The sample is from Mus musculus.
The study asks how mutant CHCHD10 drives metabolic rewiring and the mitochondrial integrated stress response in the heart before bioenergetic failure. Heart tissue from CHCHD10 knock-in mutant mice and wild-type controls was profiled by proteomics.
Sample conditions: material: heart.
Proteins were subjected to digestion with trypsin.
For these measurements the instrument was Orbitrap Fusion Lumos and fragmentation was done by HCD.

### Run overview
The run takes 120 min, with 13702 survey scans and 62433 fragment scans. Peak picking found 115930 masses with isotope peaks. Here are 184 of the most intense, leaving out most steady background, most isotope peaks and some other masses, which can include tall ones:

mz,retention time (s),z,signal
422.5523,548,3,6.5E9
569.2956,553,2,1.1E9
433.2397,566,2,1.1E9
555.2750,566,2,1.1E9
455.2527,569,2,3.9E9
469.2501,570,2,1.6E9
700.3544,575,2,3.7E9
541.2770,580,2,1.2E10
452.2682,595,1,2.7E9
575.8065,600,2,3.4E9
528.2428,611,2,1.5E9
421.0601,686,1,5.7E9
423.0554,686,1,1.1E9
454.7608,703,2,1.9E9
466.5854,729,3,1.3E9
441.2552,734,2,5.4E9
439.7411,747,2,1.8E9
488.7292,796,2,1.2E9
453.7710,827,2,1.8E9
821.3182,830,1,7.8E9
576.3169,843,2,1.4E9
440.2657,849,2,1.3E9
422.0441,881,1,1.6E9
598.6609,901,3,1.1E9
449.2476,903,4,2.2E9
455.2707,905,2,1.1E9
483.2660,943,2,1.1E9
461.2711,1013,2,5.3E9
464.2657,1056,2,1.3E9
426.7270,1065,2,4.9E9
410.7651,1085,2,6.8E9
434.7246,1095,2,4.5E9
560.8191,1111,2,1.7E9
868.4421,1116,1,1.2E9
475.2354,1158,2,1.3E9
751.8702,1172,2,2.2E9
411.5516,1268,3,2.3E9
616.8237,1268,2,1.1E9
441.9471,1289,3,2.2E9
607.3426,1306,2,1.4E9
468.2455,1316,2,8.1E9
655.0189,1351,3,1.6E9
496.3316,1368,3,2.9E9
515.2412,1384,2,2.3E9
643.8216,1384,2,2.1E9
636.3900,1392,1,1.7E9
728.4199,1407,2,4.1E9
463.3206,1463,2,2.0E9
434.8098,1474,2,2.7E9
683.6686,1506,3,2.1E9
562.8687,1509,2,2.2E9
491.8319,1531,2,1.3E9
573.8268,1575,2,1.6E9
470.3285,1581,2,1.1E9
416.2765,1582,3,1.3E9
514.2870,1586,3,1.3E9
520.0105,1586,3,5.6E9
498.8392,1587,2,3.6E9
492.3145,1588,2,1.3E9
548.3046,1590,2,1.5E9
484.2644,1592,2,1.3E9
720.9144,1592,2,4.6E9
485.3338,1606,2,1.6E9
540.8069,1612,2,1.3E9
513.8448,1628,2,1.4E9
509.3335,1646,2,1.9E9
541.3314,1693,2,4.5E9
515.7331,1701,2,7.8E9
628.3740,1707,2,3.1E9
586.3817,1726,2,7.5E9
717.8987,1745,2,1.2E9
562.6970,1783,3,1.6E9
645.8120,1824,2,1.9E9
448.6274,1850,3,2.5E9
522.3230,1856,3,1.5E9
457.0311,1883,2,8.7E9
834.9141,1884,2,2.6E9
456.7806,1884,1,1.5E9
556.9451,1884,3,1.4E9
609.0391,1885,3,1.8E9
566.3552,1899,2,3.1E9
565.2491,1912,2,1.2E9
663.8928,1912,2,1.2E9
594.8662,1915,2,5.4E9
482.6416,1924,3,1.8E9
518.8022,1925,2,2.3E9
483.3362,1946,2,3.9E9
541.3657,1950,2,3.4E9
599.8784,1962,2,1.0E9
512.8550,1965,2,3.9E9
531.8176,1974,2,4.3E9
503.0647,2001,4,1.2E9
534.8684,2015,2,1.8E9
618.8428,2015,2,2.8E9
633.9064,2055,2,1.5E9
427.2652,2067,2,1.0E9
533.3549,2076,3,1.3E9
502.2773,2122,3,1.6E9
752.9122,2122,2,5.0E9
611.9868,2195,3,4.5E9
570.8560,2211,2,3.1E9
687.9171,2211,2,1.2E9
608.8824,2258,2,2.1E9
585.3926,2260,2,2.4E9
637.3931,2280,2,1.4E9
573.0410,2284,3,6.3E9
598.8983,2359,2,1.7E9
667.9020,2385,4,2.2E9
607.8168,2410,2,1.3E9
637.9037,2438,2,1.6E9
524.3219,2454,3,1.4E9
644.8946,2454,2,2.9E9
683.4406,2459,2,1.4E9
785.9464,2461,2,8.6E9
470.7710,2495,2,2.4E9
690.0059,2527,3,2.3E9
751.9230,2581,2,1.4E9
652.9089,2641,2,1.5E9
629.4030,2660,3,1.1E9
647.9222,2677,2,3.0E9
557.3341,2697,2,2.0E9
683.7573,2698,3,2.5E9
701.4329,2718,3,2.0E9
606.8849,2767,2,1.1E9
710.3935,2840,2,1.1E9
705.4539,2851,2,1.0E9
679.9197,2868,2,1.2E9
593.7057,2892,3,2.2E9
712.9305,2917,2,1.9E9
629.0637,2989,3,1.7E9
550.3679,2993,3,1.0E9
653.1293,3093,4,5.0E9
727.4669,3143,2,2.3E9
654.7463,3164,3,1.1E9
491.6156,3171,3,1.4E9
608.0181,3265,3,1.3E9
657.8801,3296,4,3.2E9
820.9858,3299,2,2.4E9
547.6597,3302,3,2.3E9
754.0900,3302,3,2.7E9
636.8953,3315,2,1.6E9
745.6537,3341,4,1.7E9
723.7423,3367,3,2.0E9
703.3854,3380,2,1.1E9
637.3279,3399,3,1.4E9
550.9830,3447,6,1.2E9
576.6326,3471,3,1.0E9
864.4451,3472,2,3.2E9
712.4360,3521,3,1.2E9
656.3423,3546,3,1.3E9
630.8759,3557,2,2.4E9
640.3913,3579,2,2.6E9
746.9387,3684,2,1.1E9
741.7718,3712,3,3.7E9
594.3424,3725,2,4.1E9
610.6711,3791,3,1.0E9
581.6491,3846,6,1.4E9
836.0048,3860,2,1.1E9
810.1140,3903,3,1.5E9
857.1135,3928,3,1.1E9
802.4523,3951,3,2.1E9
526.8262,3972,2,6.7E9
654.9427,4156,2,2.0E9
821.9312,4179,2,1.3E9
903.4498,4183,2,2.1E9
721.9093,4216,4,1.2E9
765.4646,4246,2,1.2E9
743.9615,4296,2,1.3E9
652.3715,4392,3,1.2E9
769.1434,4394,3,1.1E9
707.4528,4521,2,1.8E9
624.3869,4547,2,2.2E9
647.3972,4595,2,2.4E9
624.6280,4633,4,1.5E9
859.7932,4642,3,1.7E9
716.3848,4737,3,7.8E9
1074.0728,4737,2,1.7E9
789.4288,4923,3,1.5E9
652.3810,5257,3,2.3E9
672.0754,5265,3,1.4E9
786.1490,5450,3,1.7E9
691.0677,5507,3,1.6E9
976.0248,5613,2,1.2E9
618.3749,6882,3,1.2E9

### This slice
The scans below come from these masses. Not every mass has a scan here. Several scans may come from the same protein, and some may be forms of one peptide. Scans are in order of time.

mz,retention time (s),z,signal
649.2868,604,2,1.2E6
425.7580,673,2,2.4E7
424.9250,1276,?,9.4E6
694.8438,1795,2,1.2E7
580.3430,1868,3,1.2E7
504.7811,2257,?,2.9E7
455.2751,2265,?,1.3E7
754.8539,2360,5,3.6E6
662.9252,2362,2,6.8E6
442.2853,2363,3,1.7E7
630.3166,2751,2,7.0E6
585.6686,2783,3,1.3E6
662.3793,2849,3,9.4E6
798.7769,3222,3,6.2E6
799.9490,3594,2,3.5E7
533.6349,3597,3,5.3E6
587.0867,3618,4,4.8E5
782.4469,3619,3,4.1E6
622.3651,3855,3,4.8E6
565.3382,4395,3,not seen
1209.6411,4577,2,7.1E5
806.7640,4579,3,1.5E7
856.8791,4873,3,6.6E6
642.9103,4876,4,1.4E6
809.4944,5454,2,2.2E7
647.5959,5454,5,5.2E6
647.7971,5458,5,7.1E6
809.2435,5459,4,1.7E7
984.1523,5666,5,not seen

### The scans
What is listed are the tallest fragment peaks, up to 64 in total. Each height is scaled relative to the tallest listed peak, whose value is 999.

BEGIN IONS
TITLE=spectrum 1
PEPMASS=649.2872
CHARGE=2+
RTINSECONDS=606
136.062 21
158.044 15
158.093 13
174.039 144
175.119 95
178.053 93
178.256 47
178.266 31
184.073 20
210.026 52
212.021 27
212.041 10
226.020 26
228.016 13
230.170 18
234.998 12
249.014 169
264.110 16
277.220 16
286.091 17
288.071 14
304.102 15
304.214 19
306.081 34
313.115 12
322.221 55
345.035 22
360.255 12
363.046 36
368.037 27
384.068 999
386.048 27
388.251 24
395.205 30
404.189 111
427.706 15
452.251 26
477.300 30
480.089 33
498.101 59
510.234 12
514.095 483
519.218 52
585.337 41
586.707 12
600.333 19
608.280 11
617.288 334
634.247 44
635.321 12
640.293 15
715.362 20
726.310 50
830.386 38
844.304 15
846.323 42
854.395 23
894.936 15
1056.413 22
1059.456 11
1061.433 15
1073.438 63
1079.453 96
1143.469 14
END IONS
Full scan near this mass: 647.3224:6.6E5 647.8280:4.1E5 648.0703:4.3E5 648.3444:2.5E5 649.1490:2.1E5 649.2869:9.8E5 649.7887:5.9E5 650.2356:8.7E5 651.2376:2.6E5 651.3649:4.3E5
Peptide: (tmtpro)-M(ox)PDDDGGDR
Confidence: fairly confident
From: Titin (Ttn, A2ASS6)
Marked peaks: 617.288 is precursor-CH4SO 2+; 404.189 is y4; 175.119 is y1; 519.218 is y5; 634.247 is y6; 846.323 is y8; 830.386 is b5-CH4SO; 452.251 is b1; 715.362 is b4-CH4SO; 600.333 is b3-CH4SO; 158.093 is y1-NH3; 1059.456 is b8-CH4SO

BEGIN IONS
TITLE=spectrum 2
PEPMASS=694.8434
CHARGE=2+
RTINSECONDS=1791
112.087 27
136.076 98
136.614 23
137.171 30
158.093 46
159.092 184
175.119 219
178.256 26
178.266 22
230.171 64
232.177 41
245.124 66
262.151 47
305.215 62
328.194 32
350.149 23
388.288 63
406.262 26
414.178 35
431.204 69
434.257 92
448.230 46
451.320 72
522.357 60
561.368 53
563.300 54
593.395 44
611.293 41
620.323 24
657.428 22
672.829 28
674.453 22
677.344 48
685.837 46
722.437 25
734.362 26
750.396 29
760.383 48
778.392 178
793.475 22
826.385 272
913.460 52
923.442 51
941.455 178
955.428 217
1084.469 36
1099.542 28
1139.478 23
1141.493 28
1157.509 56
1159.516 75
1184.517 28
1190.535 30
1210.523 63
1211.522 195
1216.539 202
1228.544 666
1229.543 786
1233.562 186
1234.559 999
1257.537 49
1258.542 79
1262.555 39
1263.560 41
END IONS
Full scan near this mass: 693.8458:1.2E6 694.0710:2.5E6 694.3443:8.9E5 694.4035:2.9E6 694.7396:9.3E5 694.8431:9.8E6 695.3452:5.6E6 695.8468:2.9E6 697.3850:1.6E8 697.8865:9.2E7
Peptide: (tmtpro)-EEGGTYWSR
Confidence: confident
From: Titin (Ttn, A2ASS6)
Marked peaks: 826.385 is y7; 175.119 is y1; 955.428 is y8; 159.092 is imm W; 941.455 is b6; 778.392 is b5; 136.076 is imm Y; 434.257 is b1; 431.204 is y3-NH3; 245.124 is y2-NH3; 305.215 is intact tag; 563.300 is b2; 913.460 is a6; 923.442 is b6-H2O; 760.383 is b5-H2O; 677.344 is b4; 262.151 is y2; 448.230 is y3; 158.093 is y1-NH3; 685.837 is precursor-H2O 2+; 611.293 is y4; 750.396 is a5; 112.087 is imm R-NH3; 406.262 is a1; 620.323 is b3

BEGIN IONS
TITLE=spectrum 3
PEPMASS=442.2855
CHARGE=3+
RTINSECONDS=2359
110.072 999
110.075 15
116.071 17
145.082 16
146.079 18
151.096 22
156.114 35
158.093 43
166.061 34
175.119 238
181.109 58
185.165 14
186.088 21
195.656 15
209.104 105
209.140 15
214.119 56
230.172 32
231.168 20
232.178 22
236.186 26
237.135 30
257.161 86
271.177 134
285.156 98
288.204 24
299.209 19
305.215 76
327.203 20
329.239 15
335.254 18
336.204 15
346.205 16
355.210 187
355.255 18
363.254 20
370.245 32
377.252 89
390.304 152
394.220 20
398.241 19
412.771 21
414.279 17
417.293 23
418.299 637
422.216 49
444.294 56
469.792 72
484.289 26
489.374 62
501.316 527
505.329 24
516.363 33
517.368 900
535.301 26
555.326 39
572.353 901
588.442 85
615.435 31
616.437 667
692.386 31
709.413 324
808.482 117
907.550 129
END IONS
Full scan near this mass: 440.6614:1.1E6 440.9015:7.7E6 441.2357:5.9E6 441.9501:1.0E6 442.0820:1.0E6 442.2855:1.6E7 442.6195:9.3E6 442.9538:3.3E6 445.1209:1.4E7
Peptide: (tmtpro)-IVVHAGGVIR
Confidence: confident
From: Titin (Ttn, A2ASS6)
Marked peaks: 110.072 is imm H; 572.353 is y6; 517.368 is b2; 616.437 is b3; 418.299 is b1; 501.316 is y5; 709.413 is y7; 175.119 is y1; 355.210 is y7 2+; 390.304 is a1; 271.177 is y2-NH3; 907.550 is y9; 808.482 is y8; 209.104 is HA internal; 285.156 is AGGV internal; 377.252 is b4 2+; 588.442 is a3; 305.215 is intact tag; 469.792 is b7 2+; 489.374 is a2; 181.109 is HA-CO internal; 444.294 is y4; 214.119 is GGV internal; 158.093 is y1-NH3; 555.326 is y6-NH3; 370.245 is y3-NH3; 692.386 is y7-NH3; 237.135 is VH internal; 484.289 is y5-NH3; 288.204 is y2; 186.088 is AGG internal; 412.771 is b5 2+; 327.203 is GGVI internal; 209.140 is VH-CO internal; 336.204 is VVH internal

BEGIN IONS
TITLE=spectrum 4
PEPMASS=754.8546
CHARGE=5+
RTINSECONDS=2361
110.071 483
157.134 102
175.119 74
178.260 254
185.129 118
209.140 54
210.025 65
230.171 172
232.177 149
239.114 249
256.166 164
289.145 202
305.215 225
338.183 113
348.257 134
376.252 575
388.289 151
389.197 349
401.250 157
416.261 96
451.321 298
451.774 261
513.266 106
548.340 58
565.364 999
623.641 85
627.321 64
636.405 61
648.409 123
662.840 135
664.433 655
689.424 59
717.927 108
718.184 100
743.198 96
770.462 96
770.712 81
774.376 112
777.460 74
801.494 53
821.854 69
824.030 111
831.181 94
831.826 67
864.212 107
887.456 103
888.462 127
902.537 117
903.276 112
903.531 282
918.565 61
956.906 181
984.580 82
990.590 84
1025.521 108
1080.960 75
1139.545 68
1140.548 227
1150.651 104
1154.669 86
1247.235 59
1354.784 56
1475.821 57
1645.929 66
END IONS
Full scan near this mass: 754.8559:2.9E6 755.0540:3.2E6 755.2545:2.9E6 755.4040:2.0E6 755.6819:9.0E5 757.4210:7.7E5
Peptide: (tmtpro)-APPK(tmtpro)K(tmtpro)PDSK(tmtpro)EPVVYDTHVNK(tmtpro)
Confidence: confident
From: Titin (Ttn, A2ASS6)
Marked peaks: 565.364 is y2; 664.433 is y3; 376.252 is b1; 110.071 is imm H; 451.321 is y1; 451.774 is y5 2+; 239.114 is TH internal; 305.215 is intact tag; 956.906 is b15 3+; 401.250 is y4 2+; 348.257 is a1; 902.537 is y5; 338.183 is THV internal; 824.030 is b7 2+; 864.212 is b13 3+; 831.181 is b12 3+; 990.590 is b16 3+; 918.565 is b14 3+; 548.340 is y2-NH3; 1475.821 is y10; 801.494 is y4

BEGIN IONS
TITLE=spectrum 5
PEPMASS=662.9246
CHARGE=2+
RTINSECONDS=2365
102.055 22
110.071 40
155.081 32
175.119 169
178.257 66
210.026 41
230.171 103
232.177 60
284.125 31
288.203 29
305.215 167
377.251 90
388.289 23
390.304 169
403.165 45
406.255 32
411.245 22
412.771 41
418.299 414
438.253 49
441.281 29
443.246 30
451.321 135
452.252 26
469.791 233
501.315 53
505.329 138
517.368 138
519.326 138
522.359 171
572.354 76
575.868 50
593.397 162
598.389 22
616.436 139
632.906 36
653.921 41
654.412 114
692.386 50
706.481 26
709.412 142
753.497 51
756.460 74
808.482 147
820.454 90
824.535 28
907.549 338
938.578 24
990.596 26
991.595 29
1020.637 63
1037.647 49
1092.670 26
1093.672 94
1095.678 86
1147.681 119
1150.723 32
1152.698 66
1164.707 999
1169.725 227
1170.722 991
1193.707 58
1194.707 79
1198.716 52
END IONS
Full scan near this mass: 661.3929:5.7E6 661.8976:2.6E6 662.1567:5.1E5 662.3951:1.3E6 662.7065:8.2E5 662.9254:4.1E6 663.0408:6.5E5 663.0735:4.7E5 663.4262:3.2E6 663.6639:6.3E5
Same neutral mass as scan 3, at another charge and at about the same time. Recurring here: that scan's b7 2+, y1, y2, y5, y6, y7, y8 and y9.
Peptide: (tmtpro)-IVVHAGGVIR
Confidence: confident
From: Titin (Ttn, A2ASS6)
Marked peaks: 418.299 is b1; 907.549 is y9; 469.791 is b7 2+; 390.304 is a1; 175.119 is y1; 305.215 is intact tag; 808.482 is y8; 709.412 is y7; 616.436 is b3; 517.368 is b2; 519.326 is b8 2+; 654.412 is precursor-NH3 2+; 572.354 is y6; 501.315 is y5; 753.497 is b4; 575.868 is b9 2+; 692.386 is y7-NH3; 1037.647 is b8; 653.921 is precursor-H2O 2+; 412.771 is b5 2+; 110.071 is imm H; 1150.723 is b9; 441.281 is b6 2+; 288.203 is y2; 824.535 is b5; 938.578 is b7

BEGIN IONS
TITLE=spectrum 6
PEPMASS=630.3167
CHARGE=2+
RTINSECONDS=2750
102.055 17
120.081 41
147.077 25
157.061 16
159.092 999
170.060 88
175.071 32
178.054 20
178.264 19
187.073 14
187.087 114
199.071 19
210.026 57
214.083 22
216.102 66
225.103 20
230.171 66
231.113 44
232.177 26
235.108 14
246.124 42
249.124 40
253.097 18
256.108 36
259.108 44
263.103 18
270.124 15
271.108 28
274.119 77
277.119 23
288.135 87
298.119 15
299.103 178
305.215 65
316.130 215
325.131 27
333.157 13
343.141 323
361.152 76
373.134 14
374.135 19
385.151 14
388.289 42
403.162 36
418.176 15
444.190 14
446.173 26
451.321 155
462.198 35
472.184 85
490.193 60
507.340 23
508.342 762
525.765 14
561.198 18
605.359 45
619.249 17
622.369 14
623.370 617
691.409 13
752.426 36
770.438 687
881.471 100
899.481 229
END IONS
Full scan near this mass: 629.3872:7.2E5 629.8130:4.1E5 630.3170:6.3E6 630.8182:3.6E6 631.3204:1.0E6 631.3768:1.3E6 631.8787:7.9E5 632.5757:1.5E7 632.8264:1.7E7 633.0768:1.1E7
Peptide: SSWEFDGK(tmtpro)
Confidence: confident
From: Titin (Ttn, A2ASS6)
Marked peaks: 159.092 is imm W; 508.342 is y2; 770.438 is y4; 623.370 is y3; 343.141 is b3-H2O; 899.481 is y5; 316.130 is WE internal; 451.321 is y1; 881.471 is y5-H2O; 288.135 is WE-CO internal; 472.184 is b4-H2O; 274.119 is SW internal; 361.152 is b3; 305.215 is intact tag; 490.193 is b4; 605.359 is y3-H2O; 259.108 is EF-H2O internal; 246.124 is SW-CO internal; 120.081 is imm F; 249.124 is EF-CO internal; 256.108 is SW-H2O internal; 752.426 is y4-H2O; 403.162 is SWE internal; 462.198 is a4; 175.071 is b2; 147.077 is a2; 277.119 is EF internal; 263.103 is FD internal; 619.249 is b5-H2O; 102.055 is imm E; 157.061 is b2-H2O; 298.119 is WE-H2O internal; 385.151 is SWE-H2O internal; 235.108 is FD-CO internal; 333.157 is a3

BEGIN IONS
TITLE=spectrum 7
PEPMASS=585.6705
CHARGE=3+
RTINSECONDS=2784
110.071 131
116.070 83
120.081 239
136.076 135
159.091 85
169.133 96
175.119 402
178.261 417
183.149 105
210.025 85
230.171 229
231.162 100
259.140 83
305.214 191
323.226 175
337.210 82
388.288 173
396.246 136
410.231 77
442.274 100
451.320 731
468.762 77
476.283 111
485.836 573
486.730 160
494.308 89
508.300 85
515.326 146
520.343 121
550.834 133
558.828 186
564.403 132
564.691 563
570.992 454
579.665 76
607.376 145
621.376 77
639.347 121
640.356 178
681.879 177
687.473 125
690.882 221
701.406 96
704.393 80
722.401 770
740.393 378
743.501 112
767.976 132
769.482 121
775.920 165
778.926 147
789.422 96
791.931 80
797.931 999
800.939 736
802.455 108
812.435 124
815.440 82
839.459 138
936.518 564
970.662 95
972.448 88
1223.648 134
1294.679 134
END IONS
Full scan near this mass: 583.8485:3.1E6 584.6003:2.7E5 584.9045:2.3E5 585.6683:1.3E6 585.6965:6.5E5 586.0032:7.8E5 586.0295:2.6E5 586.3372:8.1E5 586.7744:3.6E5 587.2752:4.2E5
Peptide: (tmtpro)-RAWTPVTYTVTR
Confidence: confident
From: Titin (Ttn, A2ASS6)
Marked peaks: 936.518 is y8; 175.119 is y1; 740.393 is y6; 690.882 is b9 2+; 305.214 is intact tag; 558.828 is b7 2+; 640.356 is b8 2+; 681.879 is b9-H2O 2+; 515.326 is b2-NH3; 839.459 is y7; 136.076 is imm Y; 1223.648 is y10; 1294.679 is y11; 639.347 is y5; 476.283 is y4; 802.455 is b4-NH3; 231.162 is b1 2+; 701.406 is b3-NH3; 508.300 is b6 2+; 159.091 is imm W; 259.140 is y2-NH3; 468.762 is y8 2+; 579.665 is precursor-H2O 3+

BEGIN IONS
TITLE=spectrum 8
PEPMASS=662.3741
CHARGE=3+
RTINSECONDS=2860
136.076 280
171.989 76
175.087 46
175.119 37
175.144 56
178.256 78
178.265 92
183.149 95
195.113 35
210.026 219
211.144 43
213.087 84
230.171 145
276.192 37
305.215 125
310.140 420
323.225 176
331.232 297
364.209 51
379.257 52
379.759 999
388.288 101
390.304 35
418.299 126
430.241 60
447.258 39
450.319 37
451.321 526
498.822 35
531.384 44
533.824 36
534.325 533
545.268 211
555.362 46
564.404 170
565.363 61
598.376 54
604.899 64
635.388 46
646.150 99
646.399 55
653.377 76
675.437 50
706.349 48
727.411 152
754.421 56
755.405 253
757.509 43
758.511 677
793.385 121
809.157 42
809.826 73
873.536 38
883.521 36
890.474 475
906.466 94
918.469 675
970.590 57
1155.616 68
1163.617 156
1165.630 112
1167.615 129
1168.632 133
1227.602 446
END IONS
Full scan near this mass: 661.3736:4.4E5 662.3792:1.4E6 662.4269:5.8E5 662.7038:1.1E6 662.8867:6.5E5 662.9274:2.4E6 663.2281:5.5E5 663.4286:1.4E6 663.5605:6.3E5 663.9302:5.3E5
Peptide: TTARDPIYPPDPPIK(tmtpro)
Confidence: confident
From: Titin (Ttn, A2ASS6)
Marked peaks: 379.759 is y4 2+; 758.511 is y4; 918.469 is b8; 534.325 is y7 2+; 451.321 is y1; 890.474 is a8; 1227.602 is b11; 310.140 is PPD internal; 331.232 is y3 2+; 136.076 is imm Y; 755.405 is b7; 545.268 is b5; 564.404 is y2; 727.411 is a7; 305.215 is intact tag; 183.149 is PI-CO internal; 213.087 is DP internal; 430.241 is b4; 970.590 is y6; 211.144 is PI internal; 873.536 is y5; 195.113 is PP internal

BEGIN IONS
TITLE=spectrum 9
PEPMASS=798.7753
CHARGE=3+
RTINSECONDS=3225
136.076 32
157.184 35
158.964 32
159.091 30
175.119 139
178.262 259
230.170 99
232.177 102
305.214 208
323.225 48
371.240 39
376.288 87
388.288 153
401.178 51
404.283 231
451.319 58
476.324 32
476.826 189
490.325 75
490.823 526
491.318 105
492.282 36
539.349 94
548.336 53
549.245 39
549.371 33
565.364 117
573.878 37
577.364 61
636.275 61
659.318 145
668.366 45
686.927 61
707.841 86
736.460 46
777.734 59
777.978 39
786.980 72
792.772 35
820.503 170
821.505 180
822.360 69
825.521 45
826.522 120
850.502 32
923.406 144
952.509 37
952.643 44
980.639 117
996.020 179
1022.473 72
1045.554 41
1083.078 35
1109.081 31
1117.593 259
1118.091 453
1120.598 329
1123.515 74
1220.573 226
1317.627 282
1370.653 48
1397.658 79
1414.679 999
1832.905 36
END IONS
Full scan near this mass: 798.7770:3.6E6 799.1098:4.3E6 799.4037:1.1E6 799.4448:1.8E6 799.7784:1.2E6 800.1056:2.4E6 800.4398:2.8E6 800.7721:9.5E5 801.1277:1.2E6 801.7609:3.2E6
Peptide: (tmtpro)-VSGK(tmtpro)PPPTVTWSMNER
Confidence: confident
From: Titin (Ttn, A2ASS6)
Marked peaks: 1414.679 is y12; 490.823 is b4 2+; 1317.627 is y11; 404.283 is b1; 1220.573 is y10; 305.214 is intact tag; 996.020 is y15 2+; 659.318 is y11 2+; 923.406 is y7; 175.119 is y1; 980.639 is b4; 491.318 is b2; 539.349 is b5 2+; 376.288 is a1; 707.841 is y12 2+; 1397.658 is y12-NH3; 1123.515 is y9; 786.980 is b10 2+; 1022.473 is y8; 822.360 is y6; 636.275 is y5; 686.927 is b8 2+; 577.364 is SGK(tmtpro) internal; 548.336 is b3; 401.178 is y3-NH3; 736.460 is b9 2+; 952.643 is a4; 777.978 is b10-H2O 2+; 549.245 is y4; 952.509 is y14 2+; 492.282 is PPPTV internal; 792.772 is precursor-H2O 3+; 159.091 is imm W

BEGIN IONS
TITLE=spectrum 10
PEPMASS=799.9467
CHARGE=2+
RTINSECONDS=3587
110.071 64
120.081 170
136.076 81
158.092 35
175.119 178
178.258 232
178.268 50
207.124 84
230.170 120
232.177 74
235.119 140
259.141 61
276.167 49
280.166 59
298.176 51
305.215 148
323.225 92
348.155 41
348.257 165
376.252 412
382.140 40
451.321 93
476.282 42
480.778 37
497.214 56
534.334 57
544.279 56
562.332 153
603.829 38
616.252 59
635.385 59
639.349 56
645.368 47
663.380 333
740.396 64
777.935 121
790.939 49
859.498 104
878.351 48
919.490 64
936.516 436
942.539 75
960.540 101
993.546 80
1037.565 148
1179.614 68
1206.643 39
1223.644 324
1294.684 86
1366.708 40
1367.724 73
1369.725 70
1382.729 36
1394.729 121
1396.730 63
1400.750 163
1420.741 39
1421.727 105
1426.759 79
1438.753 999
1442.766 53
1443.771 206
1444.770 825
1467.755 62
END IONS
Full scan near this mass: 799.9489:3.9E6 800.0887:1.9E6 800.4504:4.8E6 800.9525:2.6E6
Relative to scan 7, this peptide measures about 156.11 Da lighter. Recurring here: that scan's y1, y4, y5, y6, y8 and y10.
Peptide: (tmtpro)-AWTPVTYTVTR
Confidence: confident
From: Titin (Ttn, A2ASS6)
Marked peaks: 936.516 is y8; 376.252 is b1; 663.380 is b3; 1223.644 is y10; 175.119 is y1; 348.257 is a1; 562.332 is b2; 305.215 is intact tag; 1037.565 is y9; 859.498 is b5; 960.540 is b6; 136.076 is imm Y; 942.539 is b6-H2O; 740.396 is y6; 919.490 is y8-NH3; 259.141 is y2-NH3; 635.385 is a3; 280.166 is TPV-H2O internal; 534.334 is a2; 639.349 is y5; 298.176 is TPV internal; 790.939 is precursor-H2O 2+; 276.167 is y2; 645.368 is b3-H2O; 476.282 is y4; 1206.643 is b8-H2O; 158.092 is y1-NH3

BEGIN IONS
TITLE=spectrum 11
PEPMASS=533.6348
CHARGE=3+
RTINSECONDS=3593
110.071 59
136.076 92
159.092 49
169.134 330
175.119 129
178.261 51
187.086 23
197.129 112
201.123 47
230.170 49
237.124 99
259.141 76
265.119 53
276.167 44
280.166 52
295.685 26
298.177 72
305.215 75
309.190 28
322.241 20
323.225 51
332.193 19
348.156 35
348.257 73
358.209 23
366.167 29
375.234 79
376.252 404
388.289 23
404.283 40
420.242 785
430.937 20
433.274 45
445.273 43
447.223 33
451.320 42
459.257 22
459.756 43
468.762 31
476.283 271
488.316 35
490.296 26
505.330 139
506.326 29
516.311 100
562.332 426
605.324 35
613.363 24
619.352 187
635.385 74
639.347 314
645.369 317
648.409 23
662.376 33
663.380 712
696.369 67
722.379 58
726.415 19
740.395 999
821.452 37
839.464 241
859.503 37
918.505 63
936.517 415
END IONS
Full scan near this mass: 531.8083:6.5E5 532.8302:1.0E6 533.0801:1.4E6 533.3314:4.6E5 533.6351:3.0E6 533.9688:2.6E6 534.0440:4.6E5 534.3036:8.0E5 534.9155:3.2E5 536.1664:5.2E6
The same neutral mass as scan 10, at another charge and at about the same time. The peaks in common include that scan's b3, b5, y1, y2, y4, y5, y6 and y8.
Peptide: (tmtpro)-AWTPVTYTVTR
Confidence: confident
From: Titin (Ttn, A2ASS6)
Marked peaks: 740.395 is y6; 663.380 is b3; 562.332 is b2; 936.517 is y8; 376.252 is b1; 169.134 is PV-CO internal; 645.369 is b3-H2O; 639.347 is y5; 476.283 is y4; 839.464 is y7; 175.119 is y1; 197.129 is PV internal; 237.124 is TY-CO internal; 136.076 is imm Y; 375.234 is y3; 259.141 is y2-NH3; 305.215 is intact tag; 635.385 is a3; 348.257 is a1; 298.177 is TPV internal; 918.505 is y8-H2O; 722.379 is y6-H2O; 265.119 is TY internal; 280.166 is TPV-H2O internal; 159.092 is imm W; 201.123 is VT internal; 276.167 is y2; 459.756 is y8-H2O 2+; 859.503 is b5; 821.452 is y7-H2O; 348.156 is TYT-H2O internal; 468.762 is y8 2+; 366.167 is TYT internal; 358.209 is y3-NH3; 459.257 is y4-NH3

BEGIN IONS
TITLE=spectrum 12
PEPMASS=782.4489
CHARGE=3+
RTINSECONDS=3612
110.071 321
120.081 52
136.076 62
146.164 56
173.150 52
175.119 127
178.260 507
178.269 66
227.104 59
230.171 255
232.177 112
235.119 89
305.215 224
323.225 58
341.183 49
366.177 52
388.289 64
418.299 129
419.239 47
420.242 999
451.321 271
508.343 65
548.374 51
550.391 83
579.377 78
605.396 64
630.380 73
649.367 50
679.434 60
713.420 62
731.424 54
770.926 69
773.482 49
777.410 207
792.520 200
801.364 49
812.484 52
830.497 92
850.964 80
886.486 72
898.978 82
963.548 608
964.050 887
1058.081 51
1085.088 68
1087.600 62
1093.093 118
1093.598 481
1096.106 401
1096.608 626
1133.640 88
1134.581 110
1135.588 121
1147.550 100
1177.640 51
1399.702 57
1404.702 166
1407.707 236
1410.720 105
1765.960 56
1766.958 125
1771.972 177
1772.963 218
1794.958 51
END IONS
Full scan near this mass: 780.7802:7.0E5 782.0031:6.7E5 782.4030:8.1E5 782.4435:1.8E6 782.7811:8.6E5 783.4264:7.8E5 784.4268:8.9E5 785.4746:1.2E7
Peptide: (tmtpro)-DPITVPERPEDLEVK(tmtpro)
Confidence: confident
From: Titin (Ttn, A2ASS6)
Marked peaks: 420.242 is b1; 964.050 is y14 2+ isotope; 963.548 is y14 2+; 451.321 is y1; 305.215 is intact tag; 777.410 is b11 2+; 792.520 is y4; 830.497 is b5; 1133.640 is y7; 550.391 is y2; 630.380 is b3; 713.420 is b4-H2O; 679.434 is y3; 731.424 is b4; 812.484 is b5-H2O

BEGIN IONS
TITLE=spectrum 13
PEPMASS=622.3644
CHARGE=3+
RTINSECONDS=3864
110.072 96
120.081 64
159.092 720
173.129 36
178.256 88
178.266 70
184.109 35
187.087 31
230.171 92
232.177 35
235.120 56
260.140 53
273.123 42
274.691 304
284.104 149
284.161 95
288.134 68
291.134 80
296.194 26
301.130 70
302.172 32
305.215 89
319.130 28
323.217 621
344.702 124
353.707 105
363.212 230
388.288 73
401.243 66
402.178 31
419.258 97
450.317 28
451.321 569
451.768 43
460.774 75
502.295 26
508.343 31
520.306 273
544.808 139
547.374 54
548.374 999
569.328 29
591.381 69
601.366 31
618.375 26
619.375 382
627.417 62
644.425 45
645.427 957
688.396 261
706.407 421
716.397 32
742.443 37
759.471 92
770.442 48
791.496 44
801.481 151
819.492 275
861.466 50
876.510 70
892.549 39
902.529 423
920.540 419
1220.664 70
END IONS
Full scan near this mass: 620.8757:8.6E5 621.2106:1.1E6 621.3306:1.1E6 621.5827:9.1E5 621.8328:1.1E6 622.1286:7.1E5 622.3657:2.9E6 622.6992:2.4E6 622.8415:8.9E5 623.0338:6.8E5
Peptide: (tmtpro)-NTVSLTWNPPK(tmtpro)
Confidence: confident
From: Titin (Ttn, A2ASS6)
Marked peaks: 548.374 is y2; 645.427 is y3; 159.092 is imm W; 323.217 is y3 2+; 451.321 is y1; 902.529 is b6-H2O; 706.407 is b4; 920.540 is b6; 619.375 is b3; 274.691 is y2 2+; 819.492 is b5; 520.306 is b2; 688.396 is b4-H2O; 801.481 is b5-H2O; 419.258 is b1; 284.161 is SLT-H2O internal; 759.471 is y4; 305.215 is intact tag; 301.130 is WN internal; 1220.664 is b8; 591.381 is a3; 288.134 is TW internal; 401.243 is TVSL internal; 627.417 is y3-H2O; 260.140 is TW-CO internal; 791.496 is a5; 892.549 is a6; 742.443 is y4-NH3; 302.172 is SLT internal; 601.366 is b3-H2O; 402.178 is TWN internal; 502.295 is b2-H2O

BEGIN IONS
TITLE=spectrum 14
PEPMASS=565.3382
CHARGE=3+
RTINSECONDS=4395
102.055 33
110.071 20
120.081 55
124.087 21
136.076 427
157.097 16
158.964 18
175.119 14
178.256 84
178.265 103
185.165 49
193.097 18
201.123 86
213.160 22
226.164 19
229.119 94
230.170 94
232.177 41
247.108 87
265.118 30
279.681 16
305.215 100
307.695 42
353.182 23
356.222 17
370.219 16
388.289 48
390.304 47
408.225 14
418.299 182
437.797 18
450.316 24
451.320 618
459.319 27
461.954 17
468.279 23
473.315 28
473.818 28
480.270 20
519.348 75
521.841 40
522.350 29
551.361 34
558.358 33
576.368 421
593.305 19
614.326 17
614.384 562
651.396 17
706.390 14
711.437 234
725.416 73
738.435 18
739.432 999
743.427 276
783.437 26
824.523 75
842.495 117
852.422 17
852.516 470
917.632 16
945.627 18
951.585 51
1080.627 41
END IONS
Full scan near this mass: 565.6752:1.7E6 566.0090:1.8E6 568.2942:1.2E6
Peptide: (tmtpro)-ITGYIVEYK(tmtpro)
Confidence: confident
From: Titin (Ttn, A2ASS6)
Marked peaks: 739.432 is b4; 451.320 is y1; 614.384 is y2; 852.516 is b5; 136.076 is imm Y; 576.368 is b3; 743.427 is y3; 711.437 is a4; 418.299 is b1; 842.495 is y4; 305.215 is intact tag; 229.119 is VE internal; 201.123 is VE-CO internal; 824.523 is a5; 519.348 is b2; 725.416 is y3-H2O; 951.585 is b6; 185.165 is IV-CO internal; 390.304 is a1; 307.695 is y2 2+; 1080.627 is b7; 102.055 is imm E; 558.358 is b3-H2O; 213.160 is IV internal; 226.164 is y1 2+

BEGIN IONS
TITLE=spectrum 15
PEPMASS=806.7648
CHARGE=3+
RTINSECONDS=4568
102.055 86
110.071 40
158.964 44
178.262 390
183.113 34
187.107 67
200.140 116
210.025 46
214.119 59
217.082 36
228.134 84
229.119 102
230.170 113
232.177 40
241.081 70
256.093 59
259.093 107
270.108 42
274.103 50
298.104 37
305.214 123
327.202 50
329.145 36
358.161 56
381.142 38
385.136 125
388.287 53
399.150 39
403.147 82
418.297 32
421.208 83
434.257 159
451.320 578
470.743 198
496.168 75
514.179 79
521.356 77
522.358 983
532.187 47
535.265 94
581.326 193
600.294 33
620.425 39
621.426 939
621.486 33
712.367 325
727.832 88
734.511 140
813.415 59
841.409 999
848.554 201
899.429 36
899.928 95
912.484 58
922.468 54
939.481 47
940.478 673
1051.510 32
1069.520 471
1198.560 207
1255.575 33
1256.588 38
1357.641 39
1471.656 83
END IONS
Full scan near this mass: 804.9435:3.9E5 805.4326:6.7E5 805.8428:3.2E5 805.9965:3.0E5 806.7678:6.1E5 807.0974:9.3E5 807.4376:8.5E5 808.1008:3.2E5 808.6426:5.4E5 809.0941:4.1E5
Peptide: (tmtpro)-EFMEVEEGTDVNIVAK(tmtpro)
Confidence: confident
From: Titin (Ttn, A2ASS6)
Marked peaks: 841.409 is b4; 522.358 is y2; 621.426 is y3; 940.478 is b5; 451.320 is y1; 1069.520 is b6; 712.367 is b3; 1198.560 is b7; 848.554 is y5; 581.326 is b2; 434.257 is b1; 734.511 is y4; 305.214 is intact tag; 200.140 is NI-CO internal; 259.093 is EE internal; 229.119 is EV internal; 102.055 is imm E; 228.134 is NI internal; 1471.656 is b10; 403.147 is EGTD internal; 241.081 is EE-H2O internal; 256.093 is GTD-H2O internal; 813.415 is a4; 214.119 is VN internal; 912.484 is a5; 358.161 is EVE internal; 922.468 is b5-H2O; 327.202 is VNI internal; 274.103 is GTD internal; 1256.588 is b8 isotope; 217.082 is TD internal; 329.145 is DVN internal; 1255.575 is b8; 1051.510 is b6-H2O

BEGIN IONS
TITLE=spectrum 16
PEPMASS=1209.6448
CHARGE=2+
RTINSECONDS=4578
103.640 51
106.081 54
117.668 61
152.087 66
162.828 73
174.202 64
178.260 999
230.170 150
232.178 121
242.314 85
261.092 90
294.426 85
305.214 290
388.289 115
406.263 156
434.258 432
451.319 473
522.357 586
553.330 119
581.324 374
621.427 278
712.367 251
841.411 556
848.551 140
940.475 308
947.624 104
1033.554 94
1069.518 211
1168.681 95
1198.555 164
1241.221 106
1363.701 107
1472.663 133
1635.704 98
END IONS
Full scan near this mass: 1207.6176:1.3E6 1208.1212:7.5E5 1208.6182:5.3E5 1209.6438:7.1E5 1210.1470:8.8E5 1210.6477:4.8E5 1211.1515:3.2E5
The same neutral mass as scan 15, in a different charge state and at about the same time. Shared peaks include that scan's b4, b5, b6, b7, y1, y2, y3 and y5.
Peptide: (tmtpro)-EFMEVEEGTDVNIVAK(tmtpro)
Confidence: confident
From: Titin (Ttn, A2ASS6)
Marked peaks: 522.357 is y2; 841.411 is b4; 451.319 is y1; 434.258 is b1; 581.324 is b2; 940.475 is b5; 305.214 is intact tag; 621.427 is y3; 712.367 is b3; 1069.518 is b6; 1198.555 is b7; 406.263 is a1; 848.551 is y5; 553.330 is a2; 947.624 is y6; 261.092 is ME internal

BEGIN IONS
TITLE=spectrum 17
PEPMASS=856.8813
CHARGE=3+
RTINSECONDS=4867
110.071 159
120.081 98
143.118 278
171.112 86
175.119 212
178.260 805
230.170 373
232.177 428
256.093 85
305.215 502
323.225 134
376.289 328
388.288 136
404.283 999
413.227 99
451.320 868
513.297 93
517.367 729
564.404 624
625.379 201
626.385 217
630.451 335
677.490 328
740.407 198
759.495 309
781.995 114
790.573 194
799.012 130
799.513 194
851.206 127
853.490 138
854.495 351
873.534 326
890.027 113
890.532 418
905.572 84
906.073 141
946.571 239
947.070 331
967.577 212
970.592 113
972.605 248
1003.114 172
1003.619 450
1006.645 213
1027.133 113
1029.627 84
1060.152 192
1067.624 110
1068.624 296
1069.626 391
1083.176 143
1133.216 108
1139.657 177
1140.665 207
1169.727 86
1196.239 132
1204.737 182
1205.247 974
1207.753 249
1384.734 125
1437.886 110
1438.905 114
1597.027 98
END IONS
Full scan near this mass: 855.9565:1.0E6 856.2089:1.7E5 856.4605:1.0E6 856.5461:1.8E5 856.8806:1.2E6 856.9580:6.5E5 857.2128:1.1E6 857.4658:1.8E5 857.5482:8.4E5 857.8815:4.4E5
Peptide: (tmtpro)-VIIENVGTK(tmtpro)SELIIK(tmtpro)
Confidence: confident
From: Titin (Ttn, A2ASS6)
Marked peaks: 404.283 is b1; 451.320 is y1; 517.367 is b2; 564.404 is y2; 305.215 is intact tag; 630.451 is b3; 947.070 is b12 2+ isotope; 677.490 is y3; 376.289 is a1; 873.534 is b5; 759.495 is b4; 972.605 is b6; 946.571 is b12 2+; 1006.645 is y6; 799.513 is y9 2+ isotope; 790.573 is y4; 1003.114 is b13 2+; 1083.176 is y14 2+; 906.073 is y11 2+ isotope; 799.012 is y9 2+; 851.206 is precursor-NH3 3+; 781.995 is b9 2+; 890.027 is b11 2+; 1597.027 is y9; 1029.627 is b7; 905.572 is y11 2+

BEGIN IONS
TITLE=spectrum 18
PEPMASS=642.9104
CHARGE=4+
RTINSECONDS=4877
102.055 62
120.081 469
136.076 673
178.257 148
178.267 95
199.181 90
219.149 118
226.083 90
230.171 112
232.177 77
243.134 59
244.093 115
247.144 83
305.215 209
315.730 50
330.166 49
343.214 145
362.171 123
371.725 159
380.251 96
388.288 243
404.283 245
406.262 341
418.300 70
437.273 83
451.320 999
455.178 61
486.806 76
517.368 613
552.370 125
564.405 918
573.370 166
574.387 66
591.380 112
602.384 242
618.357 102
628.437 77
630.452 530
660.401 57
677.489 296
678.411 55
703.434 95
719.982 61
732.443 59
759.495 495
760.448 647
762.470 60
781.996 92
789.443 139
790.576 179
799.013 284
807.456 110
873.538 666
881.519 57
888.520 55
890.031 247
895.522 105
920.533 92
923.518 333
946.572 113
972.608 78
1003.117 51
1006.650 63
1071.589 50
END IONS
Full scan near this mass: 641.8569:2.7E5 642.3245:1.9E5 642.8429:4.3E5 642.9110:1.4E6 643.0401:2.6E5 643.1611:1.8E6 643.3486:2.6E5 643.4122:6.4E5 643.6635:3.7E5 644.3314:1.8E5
The same neutral mass as scan 17, at another charge and at about the same time. Shared peaks include that scan's b12 2+, b13 2+, y1, y2, y3, y4, y6 and y9 2+.
Peptide: (tmtpro)-VIIENVGTK(tmtpro)SELIIK(tmtpro)
Confidence: confident
From: Titin (Ttn, A2ASS6)
Marked peaks: 451.320 is y1; 564.405 is y2; 873.538 is b5; 517.368 is b2; 630.452 is b3; 759.495 is b4; 677.489 is y3; 799.013 is y9 2+; 890.031 is b11 2+; 404.283 is b1; 305.215 is intact tag; 790.576 is y4; 573.370 is GTK(tmtpro)-H2O internal; 244.093 is EN internal; 946.572 is b12 2+; 591.380 is GTK(tmtpro) internal; 781.996 is b9 2+; 226.083 is EN-H2O internal; 972.608 is b6; 1006.650 is y6; 102.055 is imm E; 719.982 is y7 2+; 762.470 is K(tmtpro)SEL internal; 243.134 is IE internal; 881.519 is b11-NH3 2+; 678.411 is GTK(tmtpro)S internal; 1003.117 is b13 2+; 330.166 is SEL internal

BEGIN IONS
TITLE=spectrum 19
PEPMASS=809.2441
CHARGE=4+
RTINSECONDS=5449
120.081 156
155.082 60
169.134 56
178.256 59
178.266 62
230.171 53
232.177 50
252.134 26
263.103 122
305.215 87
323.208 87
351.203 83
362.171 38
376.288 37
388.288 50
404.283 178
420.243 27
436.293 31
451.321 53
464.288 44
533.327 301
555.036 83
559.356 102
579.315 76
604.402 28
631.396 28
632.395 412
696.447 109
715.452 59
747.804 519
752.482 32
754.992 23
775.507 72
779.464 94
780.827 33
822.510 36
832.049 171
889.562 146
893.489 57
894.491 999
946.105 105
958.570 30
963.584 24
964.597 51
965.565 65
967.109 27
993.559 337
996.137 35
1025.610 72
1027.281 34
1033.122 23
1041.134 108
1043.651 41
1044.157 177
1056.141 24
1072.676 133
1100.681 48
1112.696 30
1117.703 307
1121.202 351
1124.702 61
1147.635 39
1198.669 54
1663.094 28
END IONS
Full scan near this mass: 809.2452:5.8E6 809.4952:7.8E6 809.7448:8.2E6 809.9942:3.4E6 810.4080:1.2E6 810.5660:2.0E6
Peptide: (tmtpro)-VEVFDVPGPVLDLK(tmtpro)PVVTNRK(tmtpro)
Confidence: confident
From: Titin (Ttn, A2ASS6)
Marked peaks: 894.491 is b5; 747.804 is y15 3+; 632.395 is b3; 1121.202 is y15 2+; 993.559 is b6; 1117.703 is y7; 533.327 is b2; 404.283 is b1; 1044.157 is y13 2+; 832.049 is y9 2+; 120.081 is imm F; 889.562 is y10 2+; 1072.676 is y14 2+; 263.103 is FD internal; 696.447 is y13 3+; 946.105 is y11 2+; 559.356 is y7 2+; 779.464 is b4; 305.215 is intact tag; 351.203 is VPGP internal; 555.036 is y9 3+; 579.315 is PGPVLD internal; 775.507 is y8 2+; 965.565 is a6; 155.082 is PG internal; 715.452 is y14 3+; 451.321 is y1; 1100.681 is y7-NH3; 464.288 is PGPVL internal; 1147.635 is b8; 362.171 is VFD internal; 376.288 is a1; 822.510 is y4; 780.827 is y16 3+; 1112.696 is y15-NH3 2+; 604.402 is a3; 1663.094 is y9; 252.134 is PGP internal

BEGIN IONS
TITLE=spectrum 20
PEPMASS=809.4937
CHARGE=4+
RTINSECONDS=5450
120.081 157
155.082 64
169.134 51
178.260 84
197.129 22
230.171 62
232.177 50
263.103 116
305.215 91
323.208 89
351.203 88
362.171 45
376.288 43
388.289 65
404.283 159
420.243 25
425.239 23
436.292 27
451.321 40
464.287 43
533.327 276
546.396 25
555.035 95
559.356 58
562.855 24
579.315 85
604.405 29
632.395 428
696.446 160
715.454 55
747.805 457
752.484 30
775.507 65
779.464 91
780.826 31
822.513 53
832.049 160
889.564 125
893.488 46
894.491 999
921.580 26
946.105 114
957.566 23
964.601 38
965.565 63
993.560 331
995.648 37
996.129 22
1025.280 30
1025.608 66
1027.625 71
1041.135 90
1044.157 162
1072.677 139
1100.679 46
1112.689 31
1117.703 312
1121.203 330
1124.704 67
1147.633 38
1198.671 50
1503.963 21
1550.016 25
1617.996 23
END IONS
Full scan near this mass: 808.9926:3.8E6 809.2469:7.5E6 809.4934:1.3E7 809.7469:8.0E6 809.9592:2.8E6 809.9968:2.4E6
Peptide: (tmtpro)-VEVFDVPGPVLDLK(tmtpro)PVVTNRK(tmtpro) isolated at M+1
Confidence: confident
From: Titin (Ttn, A2ASS6)
Marked peaks: 894.491 is b5; 747.805 is y15 3+; 632.395 is b3; 993.560 is b6; 1121.203 is y15 2+; 1117.703 is y7; 533.327 is b2; 1044.157 is y13 2+; 832.049 is y9 2+; 696.446 is y13 3+; 404.283 is b1; 120.081 is imm F; 1072.677 is y14 2+; 889.564 is y10 2+; 263.103 is FD internal; 946.105 is y11 2+; 555.035 is y9 3+; 305.215 is intact tag; 779.464 is b4; 351.203 is VPGP internal; 579.315 is PGPVLD internal; 775.507 is y8 2+; 155.082 is PG internal; 965.565 is a6; 559.356 is y7 2+; 715.454 is y14 3+; 822.513 is y4; 169.134 is VP-CO internal; 1100.679 is y7-NH3; 362.171 is VFD internal; 376.288 is a1; 464.287 is PGPVL internal; 451.321 is y1; 1147.633 is b8; 995.648 is y12 2+; 1112.689 is y15-NH3 2+; 780.826 is y16 3+; 604.405 is a3; 921.580 is y5; 546.396 is LK(tmtpro) internal; 1550.016 is y8; 425.239 is PVLD internal; 197.129 is VP internal

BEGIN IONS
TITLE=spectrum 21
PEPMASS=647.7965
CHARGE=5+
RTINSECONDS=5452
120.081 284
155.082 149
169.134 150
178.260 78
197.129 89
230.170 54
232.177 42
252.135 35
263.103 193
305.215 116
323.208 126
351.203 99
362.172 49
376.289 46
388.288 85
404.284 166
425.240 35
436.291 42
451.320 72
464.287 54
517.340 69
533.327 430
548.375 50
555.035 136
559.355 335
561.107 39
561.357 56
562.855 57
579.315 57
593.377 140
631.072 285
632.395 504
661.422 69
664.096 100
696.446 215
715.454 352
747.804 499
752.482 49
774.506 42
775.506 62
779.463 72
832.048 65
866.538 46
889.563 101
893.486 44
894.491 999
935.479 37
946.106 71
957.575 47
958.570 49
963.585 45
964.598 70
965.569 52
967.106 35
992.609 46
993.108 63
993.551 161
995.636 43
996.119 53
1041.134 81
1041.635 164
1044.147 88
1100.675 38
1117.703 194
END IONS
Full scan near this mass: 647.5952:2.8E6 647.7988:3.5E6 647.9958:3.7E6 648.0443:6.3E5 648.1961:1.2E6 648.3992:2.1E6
Peptide: (tmtpro)-VEVFDVPGPVLDLK(tmtpro)PVVTNRK(tmtpro) isolated at M+1
Confidence: confident
From: Titin (Ttn, A2ASS6)
Marked peaks: 894.491 is b5; 632.395 is b3; 747.804 is y15 3+; 533.327 is b2; 715.454 is y14 3+; 559.355 is y7 2+; 631.072 is y11 3+; 120.081 is imm F; 696.446 is y13 3+; 1117.703 is y7; 263.103 is FD internal; 404.284 is b1; 993.551 is b6; 169.134 is VP-CO internal; 155.082 is PG internal; 593.377 is y10 3+; 555.035 is y9 3+; 305.215 is intact tag; 889.563 is y10 2+; 664.096 is y12 3+; 351.203 is VPGP internal; 197.129 is VP internal; 451.320 is y1; 779.463 is b4; 946.106 is y11 2+; 661.422 is DLK(tmtpro) internal; 517.340 is y8 3+; 832.048 is y9 2+; 775.506 is y8 2+; 579.315 is PGPVLD internal; 464.287 is PGPVL internal; 965.569 is a6; 362.172 is VFD internal; 376.289 is a1; 995.636 is y12 2+; 774.506 is LDLK(tmtpro) internal; 1100.675 is y7-NH3; 425.240 is PVLD internal; 252.135 is PGP internal

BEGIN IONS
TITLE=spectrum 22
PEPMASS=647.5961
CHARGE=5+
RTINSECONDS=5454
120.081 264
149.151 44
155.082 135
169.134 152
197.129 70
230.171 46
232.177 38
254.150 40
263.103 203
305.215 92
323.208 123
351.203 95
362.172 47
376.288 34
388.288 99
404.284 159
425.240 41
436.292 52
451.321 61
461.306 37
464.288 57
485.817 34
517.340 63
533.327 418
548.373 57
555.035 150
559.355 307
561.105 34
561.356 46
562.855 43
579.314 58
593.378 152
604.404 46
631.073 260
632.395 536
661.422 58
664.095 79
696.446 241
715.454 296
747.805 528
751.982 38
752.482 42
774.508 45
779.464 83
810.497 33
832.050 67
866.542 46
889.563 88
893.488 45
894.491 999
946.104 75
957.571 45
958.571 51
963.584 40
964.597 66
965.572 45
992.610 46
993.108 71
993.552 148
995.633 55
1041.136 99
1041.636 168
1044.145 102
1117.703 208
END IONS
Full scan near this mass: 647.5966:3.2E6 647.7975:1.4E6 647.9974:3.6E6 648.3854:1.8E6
The same neutral mass as scan 19, at another charge and at about the same time. Shared peaks include scan 19's y7 2+, y9 2+, y9 3+, y10 2+, y11 2+, y13 3+, y14 3+ and y15 3+.
Peptide: (tmtpro)-VEVFDVPGPVLDLK(tmtpro)PVVTNRK(tmtpro)
Confidence: confident
From: Titin (Ttn, A2ASS6)
Marked peaks: 894.491 is b5; 632.395 is b3; 747.805 is y15 3+; 533.327 is b2; 559.355 is y7 2+; 715.454 is y14 3+; 120.081 is imm F; 631.073 is y11 3+; 696.446 is y13 3+; 1117.703 is y7; 263.103 is FD internal; 404.284 is b1; 593.378 is y10 3+; 169.134 is VP-CO internal; 555.035 is y9 3+; 993.552 is b6; 155.082 is PG internal; 351.203 is VPGP internal; 305.215 is intact tag; 889.563 is y10 2+; 779.464 is b4; 664.095 is y12 3+; 946.104 is y11 2+; 197.129 is VP internal; 832.050 is y9 2+; 517.340 is y8 3+; 451.321 is y1; 661.422 is DLK(tmtpro) internal; 579.314 is PGPVLD internal; 464.288 is PGPVL internal; 995.633 is y12 2+; 362.172 is VFD internal; 604.404 is a3; 774.508 is LDLK(tmtpro) internal; 425.240 is PVLD internal; 254.150 is VPG internal; 376.288 is a1

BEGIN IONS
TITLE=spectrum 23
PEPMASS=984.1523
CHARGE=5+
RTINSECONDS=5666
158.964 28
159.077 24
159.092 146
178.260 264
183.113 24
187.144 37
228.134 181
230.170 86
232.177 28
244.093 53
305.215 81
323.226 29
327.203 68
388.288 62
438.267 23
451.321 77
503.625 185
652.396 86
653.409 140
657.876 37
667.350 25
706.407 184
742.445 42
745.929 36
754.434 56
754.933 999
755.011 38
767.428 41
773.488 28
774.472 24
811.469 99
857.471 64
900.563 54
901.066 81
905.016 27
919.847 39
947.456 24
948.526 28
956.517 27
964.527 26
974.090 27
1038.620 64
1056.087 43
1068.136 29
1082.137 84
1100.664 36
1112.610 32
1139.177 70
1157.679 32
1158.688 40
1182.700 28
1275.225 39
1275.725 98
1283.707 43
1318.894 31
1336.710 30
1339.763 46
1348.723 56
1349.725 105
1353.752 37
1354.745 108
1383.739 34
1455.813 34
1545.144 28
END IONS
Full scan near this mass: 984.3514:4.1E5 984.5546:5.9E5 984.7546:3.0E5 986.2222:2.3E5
Peptide: LNVLGRPGPPVGPIK(tmtpro)FESISADQMTLSWLPPK(tmtpro)DDGGSK(tmtpro)
Confidence: fairly confident
From: Titin (Ttn, A2ASS6)
Marked peaks: 754.933 is y9 2+; 503.625 is y9 3+; 706.407 is y8 2+; 228.134 is b2; 159.092 is imm W; 653.409 is b6; 811.469 is y10 2+; 1275.725 is b22 2+ isotope; 652.396 is y4; 1082.137 is b18 2+; 305.215 is intact tag; 901.066 is b15 2+ isotope; 451.321 is y1; 327.203 is b3; 1038.620 is b17 2+; 857.471 is PPK(tmtpro)DD internal; 900.563 is b15 2+; 244.093 is DQ internal; 742.445 is PPK(tmtpro)D internal; 767.428 is y5; 1158.688 is b12 isotope; 1275.225 is b22 2+; 657.876 is y7 2+; 745.929 is y9-H2O 2+; 1100.664 is b11; 1157.679 is b12; 974.090 is b16 2+; 159.077 is SA internal

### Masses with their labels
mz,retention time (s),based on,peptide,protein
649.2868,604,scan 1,(tmtpro)-M(ox)PDDDGGDR,Ttn
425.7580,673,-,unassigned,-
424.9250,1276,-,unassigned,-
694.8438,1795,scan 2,(tmtpro)-EEGGTYWSR,Ttn
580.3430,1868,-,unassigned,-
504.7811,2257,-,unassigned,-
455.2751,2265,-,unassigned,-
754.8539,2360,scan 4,(tmtpro)-APPK(tmtpro)K(tmtpro)PDSK(tmtpro)EPVVYDTHVNK(tmtpro),Ttn
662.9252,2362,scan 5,(tmtpro)-IVVHAGGVIR,Ttn
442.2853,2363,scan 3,(tmtpro)-IVVHAGGVIR,Ttn
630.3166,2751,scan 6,SSWEFDGK(tmtpro),Ttn
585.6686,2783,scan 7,(tmtpro)-RAWTPVTYTVTR,Ttn
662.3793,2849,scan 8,TTARDPIYPPDPPIK(tmtpro),Ttn
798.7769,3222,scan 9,(tmtpro)-VSGK(tmtpro)PPPTVTWSMNER,Ttn
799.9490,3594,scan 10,(tmtpro)-AWTPVTYTVTR,Ttn
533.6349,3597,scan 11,(tmtpro)-AWTPVTYTVTR,Ttn
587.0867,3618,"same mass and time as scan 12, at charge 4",(tmtpro)-DPITVPERPEDLEVK(tmtpro),Ttn
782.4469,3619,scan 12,(tmtpro)-DPITVPERPEDLEVK(tmtpro),Ttn
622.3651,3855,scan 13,(tmtpro)-NTVSLTWNPPK(tmtpro),Ttn
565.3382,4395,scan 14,(tmtpro)-ITGYIVEYK(tmtpro),Ttn
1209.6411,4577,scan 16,(tmtpro)-EFMEVEEGTDVNIVAK(tmtpro),Ttn
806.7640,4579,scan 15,(tmtpro)-EFMEVEEGTDVNIVAK(tmtpro),Ttn
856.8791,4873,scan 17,(tmtpro)-VIIENVGTK(tmtpro)SELIIK(tmtpro),Ttn
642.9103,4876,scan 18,(tmtpro)-VIIENVGTK(tmtpro)SELIIK(tmtpro),Ttn
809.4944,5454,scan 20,(tmtpro)-VEVFDVPGPVLDLK(tmtpro)PVVTNRK(tmtpro) isolated at M+1,Ttn
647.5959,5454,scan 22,(tmtpro)-VEVFDVPGPVLDLK(tmtpro)PVVTNRK(tmtpro),Ttn
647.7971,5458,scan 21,(tmtpro)-VEVFDVPGPVLDLK(tmtpro)PVVTNRK(tmtpro) isolated at M+1,Ttn
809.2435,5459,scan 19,(tmtpro)-VEVFDVPGPVLDLK(tmtpro)PVVTNRK(tmtpro),Ttn
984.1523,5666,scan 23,LNVLGRPGPPVGPIK(tmtpro)FESISADQMTLSWLPPK(tmtpro)DDGGSK(tmtpro),Ttn

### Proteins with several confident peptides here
- Scans 1, 2, 3, 4, 5, 6, 7, 8, 9, 10, 11, 12, 13, 14, 15, 16, 17, 18, 19, 20, 21, 22 and 23: 16 peptides of Titin (Ttn, A2ASS6). These scans cover residues 16939-16953, 16980-17000, 17428-17436, 17631-17638, 17723-17731, 17792-17806, 17913-17928, 17942-17961, 18000-18037, 18241-18249, 18323-18332, 18337-18352, 18450-18461, 18501-18515 and 18520-18530 of its 35213 residues.